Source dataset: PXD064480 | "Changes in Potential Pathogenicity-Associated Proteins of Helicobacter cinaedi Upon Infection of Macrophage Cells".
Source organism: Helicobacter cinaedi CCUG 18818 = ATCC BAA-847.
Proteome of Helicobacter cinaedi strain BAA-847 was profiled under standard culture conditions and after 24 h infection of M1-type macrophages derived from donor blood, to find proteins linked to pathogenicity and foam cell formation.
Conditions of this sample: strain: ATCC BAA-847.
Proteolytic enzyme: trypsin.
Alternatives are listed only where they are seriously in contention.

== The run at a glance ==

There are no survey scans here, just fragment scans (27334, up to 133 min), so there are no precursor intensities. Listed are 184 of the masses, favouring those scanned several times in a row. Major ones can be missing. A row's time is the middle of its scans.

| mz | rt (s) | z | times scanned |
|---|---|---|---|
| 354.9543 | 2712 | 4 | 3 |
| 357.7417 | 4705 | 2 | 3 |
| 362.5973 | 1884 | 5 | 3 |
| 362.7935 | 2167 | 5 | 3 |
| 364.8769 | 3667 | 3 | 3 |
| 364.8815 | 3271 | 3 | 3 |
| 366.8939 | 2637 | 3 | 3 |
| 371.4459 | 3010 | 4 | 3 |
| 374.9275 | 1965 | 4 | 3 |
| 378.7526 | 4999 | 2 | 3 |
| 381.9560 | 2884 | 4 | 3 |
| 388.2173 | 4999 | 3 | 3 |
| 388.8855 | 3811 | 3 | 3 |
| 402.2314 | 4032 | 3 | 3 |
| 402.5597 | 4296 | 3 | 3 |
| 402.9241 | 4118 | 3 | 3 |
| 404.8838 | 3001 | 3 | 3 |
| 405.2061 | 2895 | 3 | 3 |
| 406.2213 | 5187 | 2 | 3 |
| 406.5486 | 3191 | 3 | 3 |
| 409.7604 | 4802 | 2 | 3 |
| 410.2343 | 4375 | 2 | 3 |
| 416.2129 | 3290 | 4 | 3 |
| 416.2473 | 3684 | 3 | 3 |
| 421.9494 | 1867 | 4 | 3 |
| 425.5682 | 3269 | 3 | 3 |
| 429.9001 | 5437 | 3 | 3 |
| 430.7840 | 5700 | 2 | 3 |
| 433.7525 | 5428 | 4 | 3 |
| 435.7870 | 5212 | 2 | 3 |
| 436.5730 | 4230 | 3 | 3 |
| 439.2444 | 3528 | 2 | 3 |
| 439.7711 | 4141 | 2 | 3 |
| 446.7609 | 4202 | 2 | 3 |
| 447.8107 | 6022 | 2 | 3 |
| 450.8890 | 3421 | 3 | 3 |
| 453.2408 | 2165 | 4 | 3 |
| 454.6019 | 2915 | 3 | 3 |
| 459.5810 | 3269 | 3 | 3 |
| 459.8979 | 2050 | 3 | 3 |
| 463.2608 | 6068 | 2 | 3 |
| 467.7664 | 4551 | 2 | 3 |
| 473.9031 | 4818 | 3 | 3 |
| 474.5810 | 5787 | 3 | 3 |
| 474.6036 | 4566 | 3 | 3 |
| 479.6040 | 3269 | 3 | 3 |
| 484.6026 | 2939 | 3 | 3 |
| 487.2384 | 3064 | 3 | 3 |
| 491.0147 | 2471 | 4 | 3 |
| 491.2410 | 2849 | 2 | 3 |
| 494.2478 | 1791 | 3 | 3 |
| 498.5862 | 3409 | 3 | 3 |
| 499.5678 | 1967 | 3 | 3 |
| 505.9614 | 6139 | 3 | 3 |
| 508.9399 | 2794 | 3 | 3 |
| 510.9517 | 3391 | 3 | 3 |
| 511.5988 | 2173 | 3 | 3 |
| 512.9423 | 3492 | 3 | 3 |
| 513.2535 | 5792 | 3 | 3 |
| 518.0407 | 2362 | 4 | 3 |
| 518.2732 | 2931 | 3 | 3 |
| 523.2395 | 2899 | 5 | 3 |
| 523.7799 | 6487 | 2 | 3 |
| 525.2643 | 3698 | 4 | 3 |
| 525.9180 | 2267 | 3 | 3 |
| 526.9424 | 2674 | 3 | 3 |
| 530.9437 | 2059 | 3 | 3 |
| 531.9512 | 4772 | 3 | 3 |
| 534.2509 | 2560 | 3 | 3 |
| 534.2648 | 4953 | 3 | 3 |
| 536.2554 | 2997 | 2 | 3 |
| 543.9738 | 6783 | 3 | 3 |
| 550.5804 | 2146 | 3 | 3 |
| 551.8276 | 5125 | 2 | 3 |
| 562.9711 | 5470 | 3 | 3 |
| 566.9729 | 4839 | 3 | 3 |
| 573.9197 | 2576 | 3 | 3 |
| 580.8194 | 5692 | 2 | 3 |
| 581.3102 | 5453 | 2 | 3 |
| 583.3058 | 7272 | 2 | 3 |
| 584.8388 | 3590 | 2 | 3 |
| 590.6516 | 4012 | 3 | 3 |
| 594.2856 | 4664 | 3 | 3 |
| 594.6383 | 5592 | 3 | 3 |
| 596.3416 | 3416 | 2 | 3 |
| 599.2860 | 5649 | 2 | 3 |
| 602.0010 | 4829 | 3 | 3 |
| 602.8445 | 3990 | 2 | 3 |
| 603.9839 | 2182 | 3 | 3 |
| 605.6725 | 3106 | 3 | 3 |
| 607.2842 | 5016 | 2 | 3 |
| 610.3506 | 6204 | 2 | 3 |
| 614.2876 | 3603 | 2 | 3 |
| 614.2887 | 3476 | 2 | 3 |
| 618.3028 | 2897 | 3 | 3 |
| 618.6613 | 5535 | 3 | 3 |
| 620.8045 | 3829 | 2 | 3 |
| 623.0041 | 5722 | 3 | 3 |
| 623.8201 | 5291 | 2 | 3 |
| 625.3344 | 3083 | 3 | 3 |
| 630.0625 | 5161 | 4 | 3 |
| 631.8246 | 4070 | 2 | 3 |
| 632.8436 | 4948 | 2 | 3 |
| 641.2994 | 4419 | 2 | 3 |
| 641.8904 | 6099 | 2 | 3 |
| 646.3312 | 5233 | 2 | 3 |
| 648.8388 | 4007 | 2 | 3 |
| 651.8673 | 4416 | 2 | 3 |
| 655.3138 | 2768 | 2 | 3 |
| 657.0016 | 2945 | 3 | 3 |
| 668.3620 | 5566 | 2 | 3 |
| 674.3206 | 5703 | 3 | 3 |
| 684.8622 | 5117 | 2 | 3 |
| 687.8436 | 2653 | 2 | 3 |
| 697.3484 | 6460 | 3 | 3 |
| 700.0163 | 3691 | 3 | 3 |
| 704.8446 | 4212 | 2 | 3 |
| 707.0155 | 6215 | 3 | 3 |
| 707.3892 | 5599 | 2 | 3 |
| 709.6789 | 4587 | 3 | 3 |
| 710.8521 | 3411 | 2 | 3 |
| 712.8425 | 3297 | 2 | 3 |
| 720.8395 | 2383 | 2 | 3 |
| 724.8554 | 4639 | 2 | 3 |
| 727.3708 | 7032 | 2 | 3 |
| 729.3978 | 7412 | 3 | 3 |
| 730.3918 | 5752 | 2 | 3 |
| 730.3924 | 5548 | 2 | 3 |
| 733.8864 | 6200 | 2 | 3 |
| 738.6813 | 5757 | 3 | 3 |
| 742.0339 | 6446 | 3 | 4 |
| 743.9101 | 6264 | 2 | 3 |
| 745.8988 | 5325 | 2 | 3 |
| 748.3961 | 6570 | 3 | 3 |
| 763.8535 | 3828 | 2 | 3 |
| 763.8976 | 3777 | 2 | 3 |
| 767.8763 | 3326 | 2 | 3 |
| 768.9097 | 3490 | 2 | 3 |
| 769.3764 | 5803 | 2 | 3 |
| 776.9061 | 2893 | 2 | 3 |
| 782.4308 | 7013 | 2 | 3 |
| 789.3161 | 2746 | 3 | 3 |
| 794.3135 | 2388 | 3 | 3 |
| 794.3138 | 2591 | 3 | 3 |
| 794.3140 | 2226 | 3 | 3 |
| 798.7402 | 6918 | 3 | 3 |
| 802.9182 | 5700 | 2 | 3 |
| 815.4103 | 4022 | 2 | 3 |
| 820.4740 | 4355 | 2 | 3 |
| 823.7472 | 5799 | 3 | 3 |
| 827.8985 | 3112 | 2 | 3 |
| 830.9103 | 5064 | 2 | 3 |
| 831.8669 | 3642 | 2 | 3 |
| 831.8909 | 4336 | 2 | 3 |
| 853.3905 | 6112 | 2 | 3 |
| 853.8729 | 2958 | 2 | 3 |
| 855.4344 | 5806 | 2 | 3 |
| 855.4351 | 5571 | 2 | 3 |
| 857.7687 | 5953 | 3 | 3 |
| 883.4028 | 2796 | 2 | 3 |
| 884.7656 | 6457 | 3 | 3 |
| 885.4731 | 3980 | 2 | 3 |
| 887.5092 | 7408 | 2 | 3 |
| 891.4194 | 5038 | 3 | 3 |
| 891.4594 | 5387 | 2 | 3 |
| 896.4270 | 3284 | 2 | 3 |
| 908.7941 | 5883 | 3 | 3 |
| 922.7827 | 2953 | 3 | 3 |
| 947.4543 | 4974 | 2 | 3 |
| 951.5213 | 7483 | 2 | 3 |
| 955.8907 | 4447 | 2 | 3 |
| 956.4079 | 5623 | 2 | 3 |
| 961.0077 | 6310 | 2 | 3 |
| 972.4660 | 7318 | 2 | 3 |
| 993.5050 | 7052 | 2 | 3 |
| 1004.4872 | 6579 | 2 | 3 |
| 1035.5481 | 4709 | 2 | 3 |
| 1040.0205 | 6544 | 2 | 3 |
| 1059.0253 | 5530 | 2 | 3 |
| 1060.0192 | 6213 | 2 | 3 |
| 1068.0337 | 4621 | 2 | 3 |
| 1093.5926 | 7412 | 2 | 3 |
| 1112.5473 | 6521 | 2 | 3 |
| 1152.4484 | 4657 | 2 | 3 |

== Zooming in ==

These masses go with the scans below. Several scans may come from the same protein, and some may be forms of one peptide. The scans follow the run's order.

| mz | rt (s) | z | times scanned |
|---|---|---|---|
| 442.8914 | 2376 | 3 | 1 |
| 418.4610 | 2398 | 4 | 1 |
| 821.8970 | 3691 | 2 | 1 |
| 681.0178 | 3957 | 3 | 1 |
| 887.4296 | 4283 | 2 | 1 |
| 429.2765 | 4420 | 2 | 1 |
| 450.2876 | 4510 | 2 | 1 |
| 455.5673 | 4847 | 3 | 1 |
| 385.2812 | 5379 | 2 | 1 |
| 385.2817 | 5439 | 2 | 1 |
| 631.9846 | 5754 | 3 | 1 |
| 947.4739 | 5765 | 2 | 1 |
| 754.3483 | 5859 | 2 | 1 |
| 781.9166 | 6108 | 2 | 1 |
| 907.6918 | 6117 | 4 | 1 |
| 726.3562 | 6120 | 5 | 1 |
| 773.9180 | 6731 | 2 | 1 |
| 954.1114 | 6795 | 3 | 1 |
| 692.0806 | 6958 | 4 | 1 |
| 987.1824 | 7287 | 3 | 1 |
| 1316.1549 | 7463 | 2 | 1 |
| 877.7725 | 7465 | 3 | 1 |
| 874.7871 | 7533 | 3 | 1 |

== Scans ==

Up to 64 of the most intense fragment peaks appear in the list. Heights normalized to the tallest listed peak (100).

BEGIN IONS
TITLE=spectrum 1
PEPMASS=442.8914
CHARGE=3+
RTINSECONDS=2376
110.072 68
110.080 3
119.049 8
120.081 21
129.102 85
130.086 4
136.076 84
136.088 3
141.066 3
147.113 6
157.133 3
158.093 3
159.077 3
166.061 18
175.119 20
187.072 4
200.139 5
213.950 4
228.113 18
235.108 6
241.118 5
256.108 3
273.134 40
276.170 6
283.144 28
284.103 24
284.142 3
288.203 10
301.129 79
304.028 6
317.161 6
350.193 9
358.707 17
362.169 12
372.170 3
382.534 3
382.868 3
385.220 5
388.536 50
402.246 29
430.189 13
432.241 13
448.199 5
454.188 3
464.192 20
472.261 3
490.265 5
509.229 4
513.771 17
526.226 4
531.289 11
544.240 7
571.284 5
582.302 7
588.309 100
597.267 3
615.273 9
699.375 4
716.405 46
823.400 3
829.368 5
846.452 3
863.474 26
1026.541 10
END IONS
Assignments:
| m/z | ion |
|---|---|
| 175.119 | y1 |
| 288.203 | y2 |
| 402.246 | y3 |
| 531.289 | y4 |
| 588.309 | y5 |
| 716.405 | y6 |
| 358.707 | y6^2+ |
| 863.474 | y7 |
| 432.241 | y7^2+ |
| 1026.541 | y8 |
| 513.771 | y8^2+ |
| 582.302 | y9^2+ |
| 388.536 | y9^3+ |
| 301.129 | b2 |
| 464.192 | b3 |
| 158.093 | y1-NH3 |
| 385.220 | y3-NH3 |
| 571.284 | y5-NH3 |
| 699.375 | y6-NH3 |
| 350.193 | y6-NH3^2+ |
| 846.452 | y7-NH3 |
| 273.134 | a2 |
| 159.077 | GE-CO internal |
| 187.072 | GE internal |
| 276.170 | FK internal |
| 448.199 | HYF internal |
| 110.072 | imm(H) |
| 120.081 | imm(F) |
| 136.076 | imm(Y) |
Best candidate: YHYFKGENIR (prob. 0.99)
From: Isoleucine--tRNA ligase (ileS, A0AAI8MPZ0)

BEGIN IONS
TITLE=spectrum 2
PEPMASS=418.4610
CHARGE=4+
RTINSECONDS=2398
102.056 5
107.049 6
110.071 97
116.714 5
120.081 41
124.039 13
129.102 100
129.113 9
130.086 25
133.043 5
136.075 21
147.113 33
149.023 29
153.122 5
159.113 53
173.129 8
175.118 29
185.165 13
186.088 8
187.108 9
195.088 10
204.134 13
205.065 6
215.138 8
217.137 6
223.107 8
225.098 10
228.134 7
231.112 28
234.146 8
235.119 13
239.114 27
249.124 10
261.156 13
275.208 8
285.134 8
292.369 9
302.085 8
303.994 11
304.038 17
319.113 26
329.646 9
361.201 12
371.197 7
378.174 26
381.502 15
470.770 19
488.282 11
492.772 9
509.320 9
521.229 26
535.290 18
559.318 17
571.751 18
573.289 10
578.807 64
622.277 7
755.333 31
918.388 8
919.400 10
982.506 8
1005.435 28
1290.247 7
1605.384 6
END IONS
Assignments:
| m/z | ion |
|---|---|
| 175.118 | y1 |
| 361.201 | y2 |
| 521.229 | y3 |
| 329.646 | y4^2+ |
| 755.333 | y5 |
| 378.174 | y5^2+ |
| 918.388 | y6 |
| 1005.435 | y7 |
| 571.751 | y8^2+ |
| 381.502 | y8^3+ |
| 622.277 | y9^2+ |
| 110.071 | imm(H) |
| 129.113 | imm(R) |
| 133.043 | imm(C(cam)) |
| 136.075 | imm(Y) |
Best candidate: KSVITHSYPHC(+57.02)WR (prob. 0.99)
From: Isoleucine--tRNA ligase (ileS, A0AAI8MPZ0)

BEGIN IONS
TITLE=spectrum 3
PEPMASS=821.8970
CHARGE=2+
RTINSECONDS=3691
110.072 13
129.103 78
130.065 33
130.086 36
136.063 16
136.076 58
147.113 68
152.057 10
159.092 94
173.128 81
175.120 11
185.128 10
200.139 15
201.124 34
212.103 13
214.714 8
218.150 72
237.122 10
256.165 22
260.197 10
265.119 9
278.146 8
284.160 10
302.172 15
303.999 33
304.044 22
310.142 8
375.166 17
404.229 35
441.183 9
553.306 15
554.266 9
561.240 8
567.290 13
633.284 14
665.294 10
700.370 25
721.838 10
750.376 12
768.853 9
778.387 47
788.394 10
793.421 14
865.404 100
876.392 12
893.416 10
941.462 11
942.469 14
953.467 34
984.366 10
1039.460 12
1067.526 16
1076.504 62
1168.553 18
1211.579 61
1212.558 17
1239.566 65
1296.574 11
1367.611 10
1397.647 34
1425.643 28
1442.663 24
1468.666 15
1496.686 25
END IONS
Assignments:
| m/z | ion |
|---|---|
| 147.113 | y1 |
| 218.150 | y2 |
| 404.229 | y3 |
| 567.290 | y4 |
| 778.387 | y6 |
| 893.416 | y7 |
| 1442.663 | y11 |
| 721.838 | y11^2+ |
| 201.124 | b2 |
| 302.172 | b3 |
| 750.376 | b6 |
| 865.404 | b7 |
| 1076.504 | b9 |
| 1239.566 | b10 |
| 1425.643 | b11 |
| 1496.686 | b12 |
| 129.103 | y1-H2O |
| 130.086 | y1-NH3 |
| 200.139 | y2-H2O |
| 876.392 | y7-NH3 |
| 284.160 | b3-H2O |
| 173.128 | a2 |
| 1397.647 | a11 |
| 212.103 | PN internal |
| 237.122 | TY-CO internal |
| 265.119 | TY internal |
| 375.166 | PNY internal |
| 136.076 | imm(Y) |
| 159.092 | imm(W) |
Best candidate: SITYERDPNYWAK (prob. 0.99)
From: ABC transporter substrate-binding protein (HCBAA847_1704, A0AAI8MNM1)

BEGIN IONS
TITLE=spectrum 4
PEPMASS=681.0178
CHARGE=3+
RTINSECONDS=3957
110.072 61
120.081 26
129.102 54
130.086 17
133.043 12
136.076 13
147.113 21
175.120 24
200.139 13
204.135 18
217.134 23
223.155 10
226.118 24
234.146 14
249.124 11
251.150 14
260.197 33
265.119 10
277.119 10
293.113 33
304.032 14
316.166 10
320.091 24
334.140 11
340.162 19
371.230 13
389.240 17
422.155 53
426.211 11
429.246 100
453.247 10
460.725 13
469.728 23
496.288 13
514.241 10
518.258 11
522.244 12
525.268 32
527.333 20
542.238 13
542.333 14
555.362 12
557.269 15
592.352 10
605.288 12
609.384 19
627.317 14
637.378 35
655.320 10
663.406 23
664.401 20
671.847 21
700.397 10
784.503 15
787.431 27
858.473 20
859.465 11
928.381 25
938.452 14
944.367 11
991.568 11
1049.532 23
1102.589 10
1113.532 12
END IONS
Assignments:
| m/z | ion |
|---|---|
| 147.113 | y1 |
| 204.135 | y2 |
| 429.246 | y4 |
| 542.333 | y5 |
| 700.397 | y7 |
| 787.431 | y8 |
| 858.473 | y9 |
| 1102.589 | y11 |
| 340.162 | b3 |
| 453.247 | b4 |
| 426.211 | b7^2+ |
| 938.452 | b8 |
| 469.728 | b8^2+ |
| 518.258 | b9^2+ |
| 627.317 | b11^2+ |
| 129.102 | y1-H2O |
| 130.086 | y1-NH3 |
| 460.725 | b8-H2O^2+ |
| 316.166 | PFA internal |
| 110.072 | imm(H) |
| 120.081 | imm(F) |
Best candidate: TTHIFHNSPFASSALPQGK as its M+1 isotope (prob. 0.99)
From: ABC transporter substrate-binding protein (HCBAA847_1704, A0AAI8MNM1)

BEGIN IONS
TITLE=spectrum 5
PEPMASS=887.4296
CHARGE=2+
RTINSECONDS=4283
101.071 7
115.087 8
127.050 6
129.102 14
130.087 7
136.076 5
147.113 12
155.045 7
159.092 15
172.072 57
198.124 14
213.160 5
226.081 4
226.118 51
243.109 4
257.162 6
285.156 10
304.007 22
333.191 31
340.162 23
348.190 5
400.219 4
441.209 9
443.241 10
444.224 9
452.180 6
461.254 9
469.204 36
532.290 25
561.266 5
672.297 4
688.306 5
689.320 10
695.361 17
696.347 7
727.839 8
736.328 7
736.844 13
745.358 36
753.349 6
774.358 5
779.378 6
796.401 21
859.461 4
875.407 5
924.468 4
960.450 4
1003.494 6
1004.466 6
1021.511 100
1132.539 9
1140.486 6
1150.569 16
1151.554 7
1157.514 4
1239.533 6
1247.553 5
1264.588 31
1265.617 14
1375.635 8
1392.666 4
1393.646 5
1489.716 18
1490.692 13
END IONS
Assignments:
| m/z | ion |
|---|---|
| 147.113 | y1 |
| 333.191 | y2 |
| 461.254 | y3 |
| 532.290 | y4 |
| 695.361 | y5 |
| 796.401 | y6 |
| 924.468 | y7 |
| 1021.511 | y8 |
| 1150.569 | y9 |
| 1264.588 | y10 |
| 1392.666 | y11 |
| 1489.716 | y12 |
| 745.358 | y12^2+ |
| 172.072 | b2 |
| 285.156 | b3 |
| 753.349 | b7 |
| 129.102 | y1-H2O |
| 130.087 | y1-NH3 |
| 443.241 | y3-H2O |
| 444.224 | y3-NH3 |
| 779.378 | y6-NH3 |
| 1003.494 | y8-H2O |
| 1004.466 | y8-NH3 |
| 1132.539 | y9-H2O |
| 1247.553 | y10-NH3 |
| 1375.635 | y11-NH3 |
| 688.306 | y11-NH3^2+ |
| 736.844 | y12-NH3^2+ |
| 155.045 | b2-NH3 |
| 736.328 | b7-NH3 |
| 960.450 | b9-H2O |
| 257.162 | a3 |
| 198.124 | PQ-CO internal |
| 226.118 | PQ internal |
| 243.109 | QN internal |
| 340.162 | PQN internal |
| 469.204 | PQNE internal |
| 561.266 | PQTYA internal |
| 101.071 | imm(Q) |
| 136.076 | imm(Y) |
| 159.092 | imm(W) |
Best candidate: GNLPQNEPQTYAQWK (prob. 0.99)
From: Isoleucine--tRNA ligase (ileS, A0AAI8MPZ0)

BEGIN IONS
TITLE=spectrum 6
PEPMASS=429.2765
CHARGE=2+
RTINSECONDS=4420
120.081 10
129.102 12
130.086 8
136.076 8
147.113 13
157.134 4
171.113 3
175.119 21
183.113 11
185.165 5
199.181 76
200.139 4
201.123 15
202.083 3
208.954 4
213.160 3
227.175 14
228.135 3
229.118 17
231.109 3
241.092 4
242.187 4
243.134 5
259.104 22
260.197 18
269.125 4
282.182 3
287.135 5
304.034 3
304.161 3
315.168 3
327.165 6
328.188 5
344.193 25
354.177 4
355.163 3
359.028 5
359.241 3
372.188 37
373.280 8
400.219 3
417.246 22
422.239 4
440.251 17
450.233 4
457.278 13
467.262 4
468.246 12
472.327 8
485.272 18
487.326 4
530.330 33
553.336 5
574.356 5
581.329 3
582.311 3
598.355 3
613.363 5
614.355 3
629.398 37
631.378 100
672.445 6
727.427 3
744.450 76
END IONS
Assignments:
| m/z | ion |
|---|---|
| 147.113 | y1 |
| 260.197 | y2 |
| 373.280 | y3 |
| 487.326 | y4 |
| 574.356 | y5 |
| 631.378 | y6 |
| 227.175 | b2 |
| 485.272 | b5 |
| 598.355 | b6 |
| 129.102 | y1-H2O |
| 130.086 | y1-NH3 |
| 242.187 | y2-H2O |
| 613.363 | y6-H2O |
| 614.355 | y6-NH3 |
| 467.262 | b5-H2O |
| 468.246 | b5-NH3 |
| 581.329 | b6-NH3 |
| 199.181 | a2 |
| 457.278 | a5 |
| 171.113 | LG internal |
| 200.139 | NL-CO internal |
| 202.083 | SN internal |
| 228.135 | NL internal |
| 241.092 | GSN-H2O internal |
| 259.104 | GSN internal |
| 315.168 | SNL internal |
| 372.188 | LGSN internal |
Best candidate: ILGSNLLK (prob. 0.99)
From: Isoleucine--tRNA ligase (ileS, A0AAI8MPZ0)
Probable second peptide in the scan: LDVLLER (2+), giving y1 175.119, b2 229.118, y2 304.161, b3 328.188, y3 417.246, y4 530.330, y5 629.398

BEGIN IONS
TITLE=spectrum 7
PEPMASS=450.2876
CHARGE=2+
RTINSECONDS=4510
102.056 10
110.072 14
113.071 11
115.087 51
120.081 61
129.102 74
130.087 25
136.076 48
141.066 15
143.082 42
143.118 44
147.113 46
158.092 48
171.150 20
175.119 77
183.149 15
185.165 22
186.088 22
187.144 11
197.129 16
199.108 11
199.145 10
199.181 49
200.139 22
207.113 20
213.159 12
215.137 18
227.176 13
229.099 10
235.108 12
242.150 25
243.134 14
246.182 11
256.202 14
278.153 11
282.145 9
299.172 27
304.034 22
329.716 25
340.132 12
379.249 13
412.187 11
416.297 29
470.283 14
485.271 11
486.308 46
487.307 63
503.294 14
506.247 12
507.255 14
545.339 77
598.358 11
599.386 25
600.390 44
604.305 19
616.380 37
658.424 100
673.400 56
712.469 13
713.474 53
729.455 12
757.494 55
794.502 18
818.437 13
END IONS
Assignments:
| m/z | ion |
|---|---|
| 175.119 | y1 |
| 416.297 | y3 |
| 616.380 | y5 |
| 729.455 | y6 |
| 158.092 | y1-NH3 |
| 598.358 | y5-H2O |
| 143.118 | a2 |
| 256.202 | a3 |
| 102.056 | imm(E) |
Best candidate: LGIEAKIR (prob. 0.60) / LIGILTNR (prob. 0.15)
More than one sequence is compatible with the scan.
From: ABC transporter substrate-binding protein (HCBAA847_1704, A0AAI8MNM1), if the peptide is right

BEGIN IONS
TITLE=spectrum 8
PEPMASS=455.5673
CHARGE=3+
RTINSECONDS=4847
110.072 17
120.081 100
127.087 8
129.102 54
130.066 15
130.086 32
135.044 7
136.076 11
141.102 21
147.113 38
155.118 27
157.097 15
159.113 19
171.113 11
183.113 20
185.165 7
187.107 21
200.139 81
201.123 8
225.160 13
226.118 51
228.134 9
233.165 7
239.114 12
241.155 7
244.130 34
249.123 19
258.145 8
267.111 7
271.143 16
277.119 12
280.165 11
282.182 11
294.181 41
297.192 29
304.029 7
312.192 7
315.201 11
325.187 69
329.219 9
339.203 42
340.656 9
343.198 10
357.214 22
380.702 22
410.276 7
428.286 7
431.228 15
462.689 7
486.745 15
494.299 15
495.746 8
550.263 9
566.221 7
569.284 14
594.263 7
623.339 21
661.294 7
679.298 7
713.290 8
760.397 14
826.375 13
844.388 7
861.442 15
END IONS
Assignments:
| m/z | ion |
|---|---|
| 147.113 | y1 |
| 294.181 | y2 |
| 494.299 | y4 |
| 623.339 | y5 |
| 760.397 | y6 |
| 380.702 | y6^2+ |
| 861.442 | y7 |
| 431.228 | y7^2+ |
| 495.746 | y8^2+ |
| 569.284 | y9^2+ |
| 228.134 | b2 |
| 129.102 | y1-H2O |
| 130.086 | y1-NH3 |
| 486.745 | y8-H2O^2+ |
| 200.139 | a2 |
| 110.072 | imm(H) |
| 120.081 | imm(F) |
Best candidate: NIFETHESIFK (prob. 0.99)
From: Isoleucine--tRNA ligase (ileS, A0AAI8MPZ0)

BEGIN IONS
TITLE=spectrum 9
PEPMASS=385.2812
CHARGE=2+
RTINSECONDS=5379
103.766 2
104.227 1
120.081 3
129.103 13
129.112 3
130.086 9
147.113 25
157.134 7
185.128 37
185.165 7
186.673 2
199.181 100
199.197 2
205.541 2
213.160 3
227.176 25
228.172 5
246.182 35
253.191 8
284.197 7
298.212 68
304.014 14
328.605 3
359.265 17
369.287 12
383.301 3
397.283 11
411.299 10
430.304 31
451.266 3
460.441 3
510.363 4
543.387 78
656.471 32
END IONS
Assignments:
| m/z | ion |
|---|---|
| 147.113 | y1 |
| 246.182 | y2 |
| 359.265 | y3 |
| 430.304 | y4 |
| 543.387 | y5 |
| 656.471 | y6 |
| 227.176 | b2 |
| 411.299 | b4 |
| 129.103 | y1-H2O |
| 130.086 | y1-NH3 |
| 228.172 | y2-H2O |
| 199.181 | a2 |
| 383.301 | a4 |
| 157.134 | IA-CO internal |
| 185.128 | IA internal |
| 185.165 | LV-CO internal |
| 213.160 | LV internal |
| 284.197 | ALV internal |
| 298.212 | LIA internal |
| 397.283 | IALV internal |
Best candidate: LLIALVK (prob. 0.99)
From: Isoleucine--tRNA ligase (ileS, A0AAI8MPZ0)

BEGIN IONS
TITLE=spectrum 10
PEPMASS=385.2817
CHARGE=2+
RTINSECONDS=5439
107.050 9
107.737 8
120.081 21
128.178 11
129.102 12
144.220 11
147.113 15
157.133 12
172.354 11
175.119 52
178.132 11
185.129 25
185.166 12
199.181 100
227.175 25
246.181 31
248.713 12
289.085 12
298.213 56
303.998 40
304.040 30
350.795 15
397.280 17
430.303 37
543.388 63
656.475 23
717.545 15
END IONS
Same precursor as scan 9. Recurring here: scan 9's b2, y1, y2, y4, y5 and y6.
Assignments:
| m/z | ion |
|---|---|
| 147.113 | y1 |
| 246.181 | y2 |
| 430.303 | y4 |
| 543.388 | y5 |
| 656.475 | y6 |
| 227.175 | b2 |
| 129.102 | y1-H2O |
| 199.181 | a2 |
| 157.133 | IA-CO internal |
| 185.129 | IA internal |
| 298.213 | LIA internal |
| 397.280 | IALV internal |
Best candidate: LLIALVK (prob. 0.90) / LLLGLLK (prob. 0.10)
More than one sequence is compatible with the scan.
From: Isoleucine--tRNA ligase (ileS, A0AAI8MPZ0)

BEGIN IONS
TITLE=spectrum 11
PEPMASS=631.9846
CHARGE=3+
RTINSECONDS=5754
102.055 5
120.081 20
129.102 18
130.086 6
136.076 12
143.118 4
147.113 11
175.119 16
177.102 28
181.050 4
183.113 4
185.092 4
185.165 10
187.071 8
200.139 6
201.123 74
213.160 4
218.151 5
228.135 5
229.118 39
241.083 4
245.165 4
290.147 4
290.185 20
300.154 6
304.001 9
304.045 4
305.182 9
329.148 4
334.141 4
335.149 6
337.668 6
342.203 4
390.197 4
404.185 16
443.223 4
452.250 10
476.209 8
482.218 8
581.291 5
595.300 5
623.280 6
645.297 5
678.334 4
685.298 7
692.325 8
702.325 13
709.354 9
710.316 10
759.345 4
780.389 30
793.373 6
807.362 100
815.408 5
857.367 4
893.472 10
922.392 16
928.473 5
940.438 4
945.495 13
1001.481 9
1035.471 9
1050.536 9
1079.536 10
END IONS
Assignments:
| m/z | ion |
|---|---|
| 147.113 | y1 |
| 218.151 | y2 |
| 305.182 | y3 |
| 452.250 | y4 |
| 581.291 | y5 |
| 709.354 | y6 |
| 780.389 | y7 |
| 893.472 | y8 |
| 1079.536 | y10 |
| 645.297 | b5 |
| 702.325 | b6 |
| 815.408 | b7 |
| 1001.481 | b9 |
| 129.102 | y1-H2O |
| 130.086 | y1-NH3 |
| 200.139 | y2-H2O |
| 201.123 | y2-NH3 |
| 692.325 | y6-NH3 |
| 685.298 | b6-NH3 |
| 228.135 | GIG internal |
| 300.154 | IGE internal |
| 329.148 | AQE internal |
| 102.055 | imm(E) |
| 120.081 | imm(F) |
Best candidate: C(+57.02)KENLGIGEIAQEFSAK (prob. 0.99)
From: Isoleucine--tRNA ligase (ileS, A0AAI8MPZ0)

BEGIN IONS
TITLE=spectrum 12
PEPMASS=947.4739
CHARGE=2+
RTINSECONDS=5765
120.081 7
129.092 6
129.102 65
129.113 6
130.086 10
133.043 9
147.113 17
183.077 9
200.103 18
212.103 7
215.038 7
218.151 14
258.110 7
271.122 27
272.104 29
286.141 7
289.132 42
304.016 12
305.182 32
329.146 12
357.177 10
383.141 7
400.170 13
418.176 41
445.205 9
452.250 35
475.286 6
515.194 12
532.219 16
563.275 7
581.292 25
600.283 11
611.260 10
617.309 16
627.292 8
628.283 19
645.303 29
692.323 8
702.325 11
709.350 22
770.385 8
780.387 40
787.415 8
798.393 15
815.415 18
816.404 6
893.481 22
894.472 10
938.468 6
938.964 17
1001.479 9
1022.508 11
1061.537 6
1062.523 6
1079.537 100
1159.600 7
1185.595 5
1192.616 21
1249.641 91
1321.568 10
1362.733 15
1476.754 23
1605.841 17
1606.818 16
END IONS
The same neutral mass as scan 11, at another charge and at about the same time. Recurring here: that scan's y2, y3, y4, y5, y6, y7, y8 and y10.
Assignments:
| m/z | ion |
|---|---|
| 147.113 | y1 |
| 218.151 | y2 |
| 305.182 | y3 |
| 452.250 | y4 |
| 581.292 | y5 |
| 709.350 | y6 |
| 780.387 | y7 |
| 893.481 | y8 |
| 1022.508 | y9 |
| 1079.537 | y10 |
| 1192.616 | y11 |
| 1249.641 | y12 |
| 1362.733 | y13 |
| 1476.754 | y14 |
| 289.132 | b2 |
| 418.176 | b3 |
| 532.219 | b4 |
| 645.303 | b5 |
| 702.325 | b6 |
| 815.415 | b7 |
| 1001.479 | b9 |
| 1185.595 | b11 |
| 129.102 | y1-H2O |
| 130.086 | y1-NH3 |
| 563.275 | y5-H2O |
| 692.323 | y6-NH3 |
| 1061.537 | y10-H2O |
| 1062.523 | y10-NH3 |
| 271.122 | b2-H2O |
| 272.104 | b2-NH3 |
| 400.170 | b3-H2O |
| 515.194 | b4-NH3 |
| 627.292 | b5-H2O |
| 628.283 | b5-NH3 |
| 798.393 | b7-NH3 |
| 133.043 | a1 |
| 617.309 | a5 |
| 787.415 | a7 |
| 938.468 | prec-H2O^2+ |
| 938.964 | prec-NH3^2+ |
| 200.103 | AQ internal |
| 258.110 | QE internal |
| 329.146 | AQE internal |
| 357.177 | ENL internal |
| 120.081 | imm(F) |
Best candidate: C(+57.02)KENLGIGEIAQEFSAK (prob. 0.99)
From: Isoleucine--tRNA ligase (ileS, A0AAI8MPZ0)

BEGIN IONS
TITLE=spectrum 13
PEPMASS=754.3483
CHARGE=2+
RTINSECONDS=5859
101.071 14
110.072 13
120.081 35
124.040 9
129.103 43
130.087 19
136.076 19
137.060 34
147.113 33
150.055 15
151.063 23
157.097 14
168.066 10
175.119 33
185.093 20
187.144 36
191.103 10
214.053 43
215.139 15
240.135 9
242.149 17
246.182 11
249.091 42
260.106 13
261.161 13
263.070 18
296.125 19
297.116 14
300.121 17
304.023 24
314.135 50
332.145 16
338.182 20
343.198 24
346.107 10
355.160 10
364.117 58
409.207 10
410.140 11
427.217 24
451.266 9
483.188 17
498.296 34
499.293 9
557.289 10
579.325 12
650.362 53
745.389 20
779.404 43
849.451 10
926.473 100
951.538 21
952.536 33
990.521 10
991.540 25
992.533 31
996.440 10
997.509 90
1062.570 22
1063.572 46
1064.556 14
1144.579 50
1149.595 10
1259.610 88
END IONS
Assignments:
| m/z | ion |
|---|---|
| 175.119 | y1 |
| 338.182 | y2 |
| 451.266 | y3 |
| 579.325 | y4 |
| 650.362 | y5 |
| 779.404 | y6 |
| 926.473 | y7 |
| 997.509 | y8 |
| 1144.579 | y9 |
| 1259.610 | y10 |
| 249.091 | b2 |
| 364.117 | b3 |
| 185.093 | b2-CH4SO |
| 300.121 | b3-CH4SO |
| 346.107 | b3-H2O |
| 242.149 | QI internal |
| 263.070 | M(+15.99)D internal |
| 410.140 | M(+15.99)DF internal |
| 101.071 | imm(Q) |
| 120.081 | imm(F) |
| 136.076 | imm(Y) |
Best candidate: TM(+15.99)DFAFEAQIYR (prob. 0.99)
From: Isoleucine--tRNA ligase (ileS, A0AAI8MPZ0)

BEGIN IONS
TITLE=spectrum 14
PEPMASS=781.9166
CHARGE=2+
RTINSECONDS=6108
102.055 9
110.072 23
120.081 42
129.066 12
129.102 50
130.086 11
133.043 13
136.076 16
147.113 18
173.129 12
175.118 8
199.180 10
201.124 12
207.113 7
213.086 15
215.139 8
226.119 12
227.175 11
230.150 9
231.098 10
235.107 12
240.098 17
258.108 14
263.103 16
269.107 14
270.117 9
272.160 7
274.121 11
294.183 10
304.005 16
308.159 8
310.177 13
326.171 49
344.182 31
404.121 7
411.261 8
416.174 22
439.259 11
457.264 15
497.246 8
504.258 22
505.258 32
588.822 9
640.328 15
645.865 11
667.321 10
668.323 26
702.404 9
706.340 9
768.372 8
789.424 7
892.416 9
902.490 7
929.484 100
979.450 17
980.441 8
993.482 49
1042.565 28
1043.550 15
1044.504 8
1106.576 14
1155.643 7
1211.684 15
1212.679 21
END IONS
Assignments:
| m/z | ion |
|---|---|
| 175.118 | y1 |
| 667.321 | y5 |
| 768.372 | y6 |
| 993.482 | y8 |
| 497.246 | y8^2+ |
| 1106.576 | y9 |
| 231.098 | b2 |
| 344.182 | b3 |
| 457.264 | b4 |
| 929.484 | y8-CH4SO |
| 1042.565 | y9-CH4SO |
| 213.086 | b2-H2O |
| 326.171 | b3-H2O |
| 439.259 | b4-H2O |
| 102.055 | a1 |
| 120.081 | imm(F) |
Best candidate: ETLILPQTTFPM(+15.99)R (prob. 0.99)
From: Isoleucine--tRNA ligase (ileS, A0AAI8MPZ0)

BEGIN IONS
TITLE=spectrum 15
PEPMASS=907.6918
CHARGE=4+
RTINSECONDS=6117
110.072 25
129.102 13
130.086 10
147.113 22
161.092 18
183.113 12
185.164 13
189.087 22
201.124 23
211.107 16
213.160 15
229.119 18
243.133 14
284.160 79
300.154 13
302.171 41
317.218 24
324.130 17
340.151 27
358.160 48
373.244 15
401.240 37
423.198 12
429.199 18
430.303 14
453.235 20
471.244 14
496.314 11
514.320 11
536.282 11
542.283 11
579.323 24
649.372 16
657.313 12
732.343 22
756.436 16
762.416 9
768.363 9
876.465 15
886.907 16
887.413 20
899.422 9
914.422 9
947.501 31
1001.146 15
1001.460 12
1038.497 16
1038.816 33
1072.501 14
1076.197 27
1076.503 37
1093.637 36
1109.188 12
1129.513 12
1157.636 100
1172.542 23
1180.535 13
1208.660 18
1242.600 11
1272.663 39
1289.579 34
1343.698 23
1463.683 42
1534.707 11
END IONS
Assignments:
| m/z | ion |
|---|---|
| 147.113 | y1 |
| 317.218 | y3 |
| 430.303 | y4 |
| 756.436 | y6 |
| 1172.542 | y10 |
| 1463.683 | y13 |
| 732.343 | y13^2+ |
| 1534.707 | y14 |
| 886.907 | y16^2+ |
| 1072.501 | y21^2+ |
| 1180.535 | y23^2+ |
| 1289.579 | y25^2+ |
| 1038.497 | y30^3+ |
| 1076.197 | y31^3+ |
| 1109.188 | y32^3+ |
| 189.087 | b2 |
| 302.171 | b3 |
| 401.240 | b4 |
| 514.320 | b5 |
| 129.102 | y1-H2O |
| 130.086 | y1-NH3 |
| 284.160 | b3-H2O |
| 496.314 | b5-H2O |
| 161.092 | a2 |
| 373.244 | a4 |
| 183.113 | SL-H2O internal |
| 185.164 | LV-CO internal |
| 201.124 | SL internal |
| 213.160 | LV internal |
| 300.154 | LGE internal |
| 324.130 | GEH internal |
| 423.198 | GEHV internal |
| 110.072 | imm(H) |
| 887.413 | y16^2+ isotope |
Best candidate: TSLVILGEHVSMSEGSGAVHTAPGHGEDDYYIGLK as its M+1 isotope (prob. 0.90)
From: Isoleucine--tRNA ligase (ileS, A0AAI8MPZ0)

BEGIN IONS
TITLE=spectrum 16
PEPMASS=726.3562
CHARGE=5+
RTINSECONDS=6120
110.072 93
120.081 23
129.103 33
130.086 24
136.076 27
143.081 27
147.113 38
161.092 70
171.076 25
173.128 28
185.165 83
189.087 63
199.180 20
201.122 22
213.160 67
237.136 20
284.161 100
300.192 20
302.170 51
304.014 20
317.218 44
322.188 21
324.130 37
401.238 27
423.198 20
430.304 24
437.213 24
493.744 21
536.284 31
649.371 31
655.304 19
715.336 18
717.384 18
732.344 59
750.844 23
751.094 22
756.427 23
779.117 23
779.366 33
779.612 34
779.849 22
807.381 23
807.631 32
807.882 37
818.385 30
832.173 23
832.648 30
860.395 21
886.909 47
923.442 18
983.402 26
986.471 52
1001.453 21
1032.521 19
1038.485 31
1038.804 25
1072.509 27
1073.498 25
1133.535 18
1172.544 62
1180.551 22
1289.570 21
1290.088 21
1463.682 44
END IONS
Assignments:
| m/z | ion |
|---|---|
| 147.113 | y1 |
| 317.218 | y3 |
| 430.304 | y4 |
| 756.427 | y6 |
| 986.471 | y8 |
| 493.744 | y8^2+ |
| 1172.544 | y10 |
| 655.304 | y11^2+ |
| 437.213 | y11^3+ |
| 1463.682 | y13 |
| 732.344 | y13^2+ |
| 818.385 | y15^2+ |
| 886.909 | y16^2+ |
| 1072.509 | y21^2+ |
| 715.336 | y21^3+ |
| 1180.551 | y23^2+ |
| 1289.570 | y25^2+ |
| 1038.485 | y30^3+ |
| 189.087 | b2 |
| 302.170 | b3 |
| 401.238 | b4 |
| 129.103 | y1-H2O |
| 130.086 | y1-NH3 |
| 300.192 | y3-NH3 |
| 171.076 | b2-H2O |
| 284.161 | b3-H2O |
| 161.092 | a2 |
| 173.128 | SL-CO internal |
| 185.165 | LV-CO internal |
| 201.122 | SL internal |
| 213.160 | LV internal |
| 237.136 | HV internal |
| 324.130 | GEH internal |
| 423.198 | GEHV internal |
| 110.072 | imm(H) |
| 136.076 | imm(Y) |
Best candidate: TSLVILGEHVSMSEGSGAVHTAPGHGEDDYYIGLK as its M+1 isotope (prob. 0.99)
From: Isoleucine--tRNA ligase (ileS, A0AAI8MPZ0)

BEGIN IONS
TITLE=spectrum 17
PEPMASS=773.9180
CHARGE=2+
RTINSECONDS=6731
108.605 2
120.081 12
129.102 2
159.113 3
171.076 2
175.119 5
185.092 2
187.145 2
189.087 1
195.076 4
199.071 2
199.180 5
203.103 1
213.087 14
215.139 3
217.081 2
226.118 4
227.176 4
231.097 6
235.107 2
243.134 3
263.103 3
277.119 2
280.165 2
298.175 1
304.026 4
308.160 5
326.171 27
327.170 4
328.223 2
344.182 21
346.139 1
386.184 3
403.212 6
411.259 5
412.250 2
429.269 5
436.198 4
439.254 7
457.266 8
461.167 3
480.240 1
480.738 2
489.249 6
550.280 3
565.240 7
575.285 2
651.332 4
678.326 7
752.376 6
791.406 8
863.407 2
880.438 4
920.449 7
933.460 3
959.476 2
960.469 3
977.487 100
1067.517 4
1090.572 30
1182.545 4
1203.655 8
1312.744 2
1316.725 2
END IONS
Against scan 14, this peptide measures about 16.00 Da lighter. Shared peaks include scan 14's b2, b3, b4 and y1. Shifted by that mass, divided by the ion's charge: scan 14's y5 to 651.332, y6 to 752.376, y8 to 977.487, y8^2+ to 489.249, y9 to 1090.572.
Assignments:
| m/z | ion |
|---|---|
| 175.119 | y1 |
| 403.212 | y3 |
| 550.280 | y4 |
| 651.332 | y5 |
| 752.376 | y6 |
| 880.438 | y7 |
| 977.487 | y8 |
| 489.249 | y8^2+ |
| 1090.572 | y9 |
| 1203.655 | y10 |
| 231.097 | b2 |
| 344.182 | b3 |
| 457.266 | b4 |
| 386.184 | y3-NH3 |
| 863.407 | y7-NH3 |
| 959.476 | y8-H2O |
| 960.469 | y8-NH3 |
| 480.240 | y8-H2O^2+ |
| 480.738 | y8-NH3^2+ |
| 213.087 | b2-H2O |
| 326.171 | b3-H2O |
| 439.254 | b4-H2O |
| 203.103 | a2 |
| 429.269 | a4 |
| 187.145 | TL-CO internal |
| 199.180 | LI-CO internal |
| 215.139 | TL internal |
| 226.118 | PQ internal |
| 227.176 | LI internal |
| 328.223 | TLI internal |
| 575.285 | PQTTF internal |
| 120.081 | imm(F) |
Best candidate: ETLILPQTTFPMR (prob. 0.99)
From: Isoleucine--tRNA ligase (ileS, A0AAI8MPZ0)
Probable second peptide in the scan: ESFDFELIEC(+57.02)TR (2+), giving b2 217.081, y3 436.198, y4 565.240, y5 678.326, y6 791.406, y7 920.449, y8 1067.517, y9 1182.545

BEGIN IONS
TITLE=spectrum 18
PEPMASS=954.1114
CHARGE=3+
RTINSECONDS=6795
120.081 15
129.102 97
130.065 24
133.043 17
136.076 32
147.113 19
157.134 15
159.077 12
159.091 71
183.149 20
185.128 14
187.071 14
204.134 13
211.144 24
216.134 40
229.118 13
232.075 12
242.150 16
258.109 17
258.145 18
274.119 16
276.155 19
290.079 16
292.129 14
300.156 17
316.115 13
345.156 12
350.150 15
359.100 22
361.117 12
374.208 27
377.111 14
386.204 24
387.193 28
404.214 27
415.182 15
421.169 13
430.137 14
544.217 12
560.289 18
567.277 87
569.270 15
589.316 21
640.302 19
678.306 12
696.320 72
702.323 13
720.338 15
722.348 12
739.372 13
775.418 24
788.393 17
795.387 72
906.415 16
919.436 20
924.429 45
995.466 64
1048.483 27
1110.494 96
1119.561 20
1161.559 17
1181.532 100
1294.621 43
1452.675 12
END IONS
Assignments:
| m/z | ion |
|---|---|
| 147.113 | y1 |
| 276.155 | y2 |
| 404.214 | y3 |
| 567.277 | y4 |
| 696.320 | y5 |
| 795.387 | y6 |
| 924.429 | y7 |
| 995.466 | y8 |
| 1110.494 | y9 |
| 1181.532 | y10 |
| 1294.621 | y11 |
| 1452.675 | y13 |
| 216.134 | b2 |
| 775.418 | b6 |
| 1119.561 | b9 |
| 560.289 | b9^2+ |
| 640.302 | b10^2+ |
| 129.102 | y1-H2O |
| 258.145 | y2-H2O |
| 386.204 | y3-H2O |
| 678.306 | y5-H2O |
| 906.415 | y7-H2O |
| 157.134 | AL-CO internal |
| 159.077 | SA internal |
| 183.149 | PI-CO internal |
| 185.128 | AL internal |
| 187.071 | AD internal |
| 211.144 | PI internal |
| 229.118 | EV internal |
| 232.075 | AC(+57.02) internal |
| 258.109 | QE internal |
| 274.119 | WS internal |
| 290.079 | C(+57.02)E internal |
| 292.129 | YQ internal |
| 300.156 | LAD internal |
| 316.115 | DAE internal |
| 345.156 | SWA internal |
| 350.150 | YW internal |
| 359.100 | C(+57.02)ES-H2O internal |
| 361.117 | AC(+57.02)E internal |
| 374.208 | PIY internal |
| 377.111 | C(+57.02)ES internal |
| 415.182 | DAEV internal |
| 421.169 | EYQ internal |
| 133.043 | imm(C(cam)) |
| 136.076 | imm(Y) |
| 159.091 | imm(W) |
Best candidate: SKPIYWSWAC(+57.02)ESALADAEVEYQEK (prob. 0.99)
From: Isoleucine--tRNA ligase (ileS, A0AAI8MPZ0)
Probable second peptide in the scan: VMTGSMLPQNTQAVIQIEMAQEQQGK (3+), giving y2 204.134, b7 720.338, y7 788.393, y8 919.436, y10 1161.559

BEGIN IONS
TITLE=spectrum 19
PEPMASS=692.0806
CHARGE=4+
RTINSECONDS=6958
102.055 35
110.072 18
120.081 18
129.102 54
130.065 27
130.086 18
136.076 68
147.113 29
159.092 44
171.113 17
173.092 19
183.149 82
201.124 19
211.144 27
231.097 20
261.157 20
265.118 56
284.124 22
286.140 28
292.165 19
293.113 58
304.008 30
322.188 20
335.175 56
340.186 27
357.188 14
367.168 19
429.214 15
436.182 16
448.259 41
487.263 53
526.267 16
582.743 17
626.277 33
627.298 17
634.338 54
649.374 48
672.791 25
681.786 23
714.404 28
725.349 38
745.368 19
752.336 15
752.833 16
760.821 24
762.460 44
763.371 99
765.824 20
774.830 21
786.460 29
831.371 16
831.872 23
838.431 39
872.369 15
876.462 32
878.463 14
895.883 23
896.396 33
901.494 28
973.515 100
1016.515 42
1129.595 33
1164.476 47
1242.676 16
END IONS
Assignments: no ion series assigned
Best candidate: unidentified

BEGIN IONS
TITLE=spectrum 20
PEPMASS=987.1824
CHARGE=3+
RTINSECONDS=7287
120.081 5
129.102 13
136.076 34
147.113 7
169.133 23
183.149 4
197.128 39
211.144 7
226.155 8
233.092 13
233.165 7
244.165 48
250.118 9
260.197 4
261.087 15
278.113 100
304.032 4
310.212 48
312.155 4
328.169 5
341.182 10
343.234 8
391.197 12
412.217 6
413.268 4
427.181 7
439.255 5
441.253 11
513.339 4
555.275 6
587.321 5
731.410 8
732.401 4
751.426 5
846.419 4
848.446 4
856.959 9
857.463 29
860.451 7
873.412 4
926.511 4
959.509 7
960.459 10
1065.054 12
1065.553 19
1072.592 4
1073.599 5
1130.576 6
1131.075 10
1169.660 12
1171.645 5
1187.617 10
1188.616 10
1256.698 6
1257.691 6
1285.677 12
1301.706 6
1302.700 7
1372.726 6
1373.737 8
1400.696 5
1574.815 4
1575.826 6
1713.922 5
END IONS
Assignments:
| m/z | ion |
|---|---|
| 147.113 | y1 |
| 244.165 | y2 |
| 343.234 | y3 |
| 513.339 | y5 |
| 731.410 | y7 |
| 860.451 | y8 |
| 959.509 | y9 |
| 1072.592 | y10 |
| 1169.660 | y11 |
| 1256.698 | y12 |
| 1574.815 | y15 |
| 1065.054 | y20^2+ |
| 1130.576 | y21^2+ |
| 278.113 | b2 |
| 391.197 | b3 |
| 587.321 | b5 |
| 129.102 | y1-H2O |
| 226.155 | y2-H2O |
| 261.087 | b2-NH3 |
| 250.118 | a2 |
| 169.133 | PV-CO internal |
| 183.149 | LP-CO internal |
| 197.128 | PV internal |
| 211.144 | LP internal |
| 310.212 | LPV internal |
| 312.155 | PVD internal |
| 328.169 | MPV internal |
| 427.181 | PVDD internal |
| 439.255 | PLVE internal |
| 441.253 | PVIM internal |
| 555.275 | PVDDK internal |
| 120.081 | imm(F) |
| 136.076 | imm(Y) |
| 1065.553 | y20^2+ isotope |
| 1073.599 | y10 isotope |
| 1131.075 | y21^2+ isotope |
| 1257.691 | y12 isotope |
| 1575.826 | y15 isotope |
Best candidate: YNLPVIMPVDDKGNFSPLVESMGLVPK (prob. 0.99)
From: Isoleucine--tRNA ligase (ileS, A0AAI8MPZ0)

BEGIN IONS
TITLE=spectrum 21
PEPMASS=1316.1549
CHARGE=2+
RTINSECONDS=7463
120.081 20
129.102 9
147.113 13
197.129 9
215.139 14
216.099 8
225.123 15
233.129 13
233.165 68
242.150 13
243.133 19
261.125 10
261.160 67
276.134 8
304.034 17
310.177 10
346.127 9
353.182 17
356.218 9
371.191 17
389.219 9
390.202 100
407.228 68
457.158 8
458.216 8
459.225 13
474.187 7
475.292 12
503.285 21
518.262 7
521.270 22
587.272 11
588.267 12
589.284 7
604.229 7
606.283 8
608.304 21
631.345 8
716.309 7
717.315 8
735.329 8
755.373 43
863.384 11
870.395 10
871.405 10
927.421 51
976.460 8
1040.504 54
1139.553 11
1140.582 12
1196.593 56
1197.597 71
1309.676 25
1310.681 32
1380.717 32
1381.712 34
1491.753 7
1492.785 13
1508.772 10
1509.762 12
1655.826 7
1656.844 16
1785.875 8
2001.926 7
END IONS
Assignments:
| m/z | ion |
|---|---|
| 147.113 | y1 |
| 310.177 | y2 |
| 407.228 | y3 |
| 521.270 | y4 |
| 608.304 | y5 |
| 755.373 | y6 |
| 870.395 | y7 |
| 927.421 | y8 |
| 1040.504 | y9 |
| 1196.593 | y11 |
| 1309.676 | y12 |
| 1380.717 | y13 |
| 1508.772 | y14 |
| 1655.826 | y15 |
| 261.160 | b2 |
| 390.202 | b3 |
| 503.285 | b4 |
| 631.345 | b5 |
| 976.460 | b8 |
| 129.102 | y1-H2O |
| 389.219 | y3-H2O |
| 1491.753 | y14-NH3 |
| 233.165 | a2 |
| 475.292 | a4 |
| 215.139 | IE-CO internal |
| 216.099 | QS internal |
| 225.123 | IE-H2O internal |
| 233.129 | PY-CO internal |
| 242.150 | IQ internal |
| 243.133 | IE internal |
| 261.125 | PY internal |
| 276.134 | FQ internal |
| 346.127 | SEE internal |
| 353.182 | EIQ-H2O internal |
| 356.218 | IEI internal |
| 371.191 | EIQ internal |
| 120.081 | imm(F) |
| 871.405 | y7 isotope |
| 1197.597 | y11 isotope |
| 1310.681 | y12 isotope |
| 1381.712 | y13 isotope |
Best candidate: FIEIQSEEFQALGVLGDFSNPYK (prob. 0.99)
From: Isoleucine--tRNA ligase (ileS, A0AAI8MPZ0)

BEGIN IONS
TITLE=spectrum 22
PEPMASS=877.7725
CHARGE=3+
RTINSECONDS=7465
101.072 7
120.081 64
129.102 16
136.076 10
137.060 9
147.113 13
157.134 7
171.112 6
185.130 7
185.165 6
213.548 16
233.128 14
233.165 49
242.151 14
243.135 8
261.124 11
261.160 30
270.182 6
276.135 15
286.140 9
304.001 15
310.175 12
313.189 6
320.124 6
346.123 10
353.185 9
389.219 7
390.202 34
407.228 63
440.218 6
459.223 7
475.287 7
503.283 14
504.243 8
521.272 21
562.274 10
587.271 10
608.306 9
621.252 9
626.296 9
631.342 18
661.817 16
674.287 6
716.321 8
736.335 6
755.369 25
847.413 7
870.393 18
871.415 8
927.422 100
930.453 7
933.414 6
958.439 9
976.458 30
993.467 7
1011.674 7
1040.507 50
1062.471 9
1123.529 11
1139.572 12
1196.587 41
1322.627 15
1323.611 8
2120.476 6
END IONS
Same neutral mass as scan 21, at another charge and at about the same time. Shared peaks include that scan's y3, y4, y5, y6, y7, y8, y9 and y11.
Assignments:
| m/z | ion |
|---|---|
| 147.113 | y1 |
| 310.175 | y2 |
| 407.228 | y3 |
| 521.272 | y4 |
| 608.306 | y5 |
| 755.369 | y6 |
| 870.393 | y7 |
| 927.422 | y8 |
| 1040.507 | y9 |
| 1139.572 | y10 |
| 1196.587 | y11 |
| 261.160 | b2 |
| 390.202 | b3 |
| 503.283 | b4 |
| 631.342 | b5 |
| 847.413 | b7 |
| 976.458 | b8 |
| 1123.529 | b9 |
| 1322.627 | b11 |
| 129.102 | y1-H2O |
| 389.219 | y3-H2O |
| 504.243 | y4-NH3 |
| 958.439 | b8-H2O |
| 233.165 | a2 |
| 475.287 | a4 |
| 157.134 | AL-CO internal |
| 171.112 | LG internal |
| 185.130 | AL internal |
| 233.128 | PY-CO internal |
| 242.151 | IQ internal |
| 243.135 | IE internal |
| 261.124 | PY internal |
| 270.182 | LGV internal |
| 276.135 | FQ internal |
| 286.140 | LGD internal |
| 313.189 | QAL internal |
| 320.124 | GDF internal |
| 346.123 | SEE internal |
| 101.072 | imm(Q) |
| 120.081 | imm(F) |
| 136.076 | imm(Y) |
Best candidate: FIEIQSEEFQALGVLGDFSNPYK (prob. 0.99)
From: Isoleucine--tRNA ligase (ileS, A0AAI8MPZ0)

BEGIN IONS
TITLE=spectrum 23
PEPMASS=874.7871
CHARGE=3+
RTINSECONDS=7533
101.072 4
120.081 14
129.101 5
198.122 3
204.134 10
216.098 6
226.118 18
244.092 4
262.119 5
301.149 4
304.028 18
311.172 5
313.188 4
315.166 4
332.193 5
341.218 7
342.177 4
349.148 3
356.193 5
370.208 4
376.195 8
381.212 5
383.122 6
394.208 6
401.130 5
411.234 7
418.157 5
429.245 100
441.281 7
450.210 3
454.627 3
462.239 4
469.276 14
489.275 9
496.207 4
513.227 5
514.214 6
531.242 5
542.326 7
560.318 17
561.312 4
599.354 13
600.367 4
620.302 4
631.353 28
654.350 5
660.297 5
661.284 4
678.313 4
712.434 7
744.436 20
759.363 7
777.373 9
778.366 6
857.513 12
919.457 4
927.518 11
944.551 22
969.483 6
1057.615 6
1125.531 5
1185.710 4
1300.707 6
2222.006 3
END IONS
Assignments:
| m/z | ion |
|---|---|
| 204.134 | y2 |
| 332.193 | y3 |
| 429.245 | y4 |
| 542.326 | y5 |
| 599.354 | y6 |
| 712.434 | y7 |
| 927.518 | y9 |
| 216.098 | b2 |
| 418.157 | b4 |
| 531.242 | b5 |
| 678.313 | b6 |
| 777.373 | b7 |
| 1125.531 | b10 |
| 129.101 | y1-H2O |
| 315.166 | y3-NH3 |
| 411.234 | y4-H2O |
| 401.130 | b4-NH3 |
| 513.227 | b5-H2O |
| 514.214 | b5-NH3 |
| 660.297 | b6-H2O |
| 661.284 | b6-NH3 |
| 759.363 | b7-H2O |
| 101.072 | a1 |
| 198.122 | PQ-CO internal |
| 226.118 | PQ internal |
| 262.119 | FN internal |
| 349.148 | SFN internal |
| 120.081 | imm(F) |
Best candidate: QSDSIFVSFNLADSALSQLGIPQGK (prob. 0.99)
From: Isoleucine--tRNA ligase (ileS, A0AAI8MPZ0)
Probable second peptide in the scan: IAQGVPTGIGLDSIDQLSLLAALNSR (3+), giving b3 313.188, b4 370.208, y3 376.195, b5 469.276, y4 489.275, y5 560.318, y6 631.353, y7 744.436, y9 944.551

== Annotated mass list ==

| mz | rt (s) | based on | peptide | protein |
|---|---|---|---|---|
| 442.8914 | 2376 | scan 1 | YHYFKGENIR | ileS |
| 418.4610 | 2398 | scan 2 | KSVITHSYPHC(+57.02)WR | ileS |
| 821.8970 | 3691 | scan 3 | SITYERDPNYWAK | ABC transporter substrate-binding protein (A0AAI8MNM1) |
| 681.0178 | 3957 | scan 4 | TTHIFHNSPFASSALPQGK as its M+1 isotope | ABC transporter substrate-binding protein (A0AAI8MNM1) |
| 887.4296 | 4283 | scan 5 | GNLPQNEPQTYAQWK | ileS |
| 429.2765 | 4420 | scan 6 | ILGSNLLK | ileS |
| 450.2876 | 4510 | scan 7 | LGIEAKIR (uncertain) | ABC transporter substrate-binding protein (A0AAI8MNM1), if the peptide is right |
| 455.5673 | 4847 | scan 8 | NIFETHESIFK | ileS |
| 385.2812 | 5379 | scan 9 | LLIALVK | ileS |
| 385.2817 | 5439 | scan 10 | LLIALVK | ileS |
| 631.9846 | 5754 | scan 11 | C(+57.02)KENLGIGEIAQEFSAK | ileS |
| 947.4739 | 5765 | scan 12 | C(+57.02)KENLGIGEIAQEFSAK | ileS |
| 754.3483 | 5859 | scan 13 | TM(+15.99)DFAFEAQIYR | ileS |
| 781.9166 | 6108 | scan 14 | ETLILPQTTFPM(+15.99)R | ileS |
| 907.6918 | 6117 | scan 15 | TSLVILGEHVSMSEGSGAVHTAPGHGEDDYYIGLK as its M+1 isotope | ileS |
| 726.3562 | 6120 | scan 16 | TSLVILGEHVSMSEGSGAVHTAPGHGEDDYYIGLK as its M+1 isotope | ileS |
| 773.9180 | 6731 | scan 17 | ETLILPQTTFPMR | ileS |
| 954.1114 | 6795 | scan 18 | SKPIYWSWAC(+57.02)ESALADAEVEYQEK | ileS |
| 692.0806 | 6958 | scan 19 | unknown | - |
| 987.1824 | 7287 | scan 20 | YNLPVIMPVDDKGNFSPLVESMGLVPK | ileS |
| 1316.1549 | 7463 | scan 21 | FIEIQSEEFQALGVLGDFSNPYK | ileS |
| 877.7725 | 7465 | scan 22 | FIEIQSEEFQALGVLGDFSNPYK | ileS |
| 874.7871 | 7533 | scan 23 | QSDSIFVSFNLADSALSQLGIPQGK | ileS |

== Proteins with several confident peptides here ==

- Scans 1, 2, 5, 6, 8, 9, 10, 11, 12, 13, 14, 15, 16, 17, 18, 20, 21, 22 and 23: 14 peptides of Isoleucine--tRNA ligase (ileS, A0AAI8MPZ0). These scans cover residues 5-32, 80-89, 133-174, 182-230, 272-288, 303-364 and 374-405 of its 935 residues.
- Scans 3 and 4: 2 peptides of ABC transporter substrate-binding protein (HCBAA847_1704, A0AAI8MNM1). These scans cover residues 226-238 and 352-370 of its 600 residues. Scan 7 may belong here too.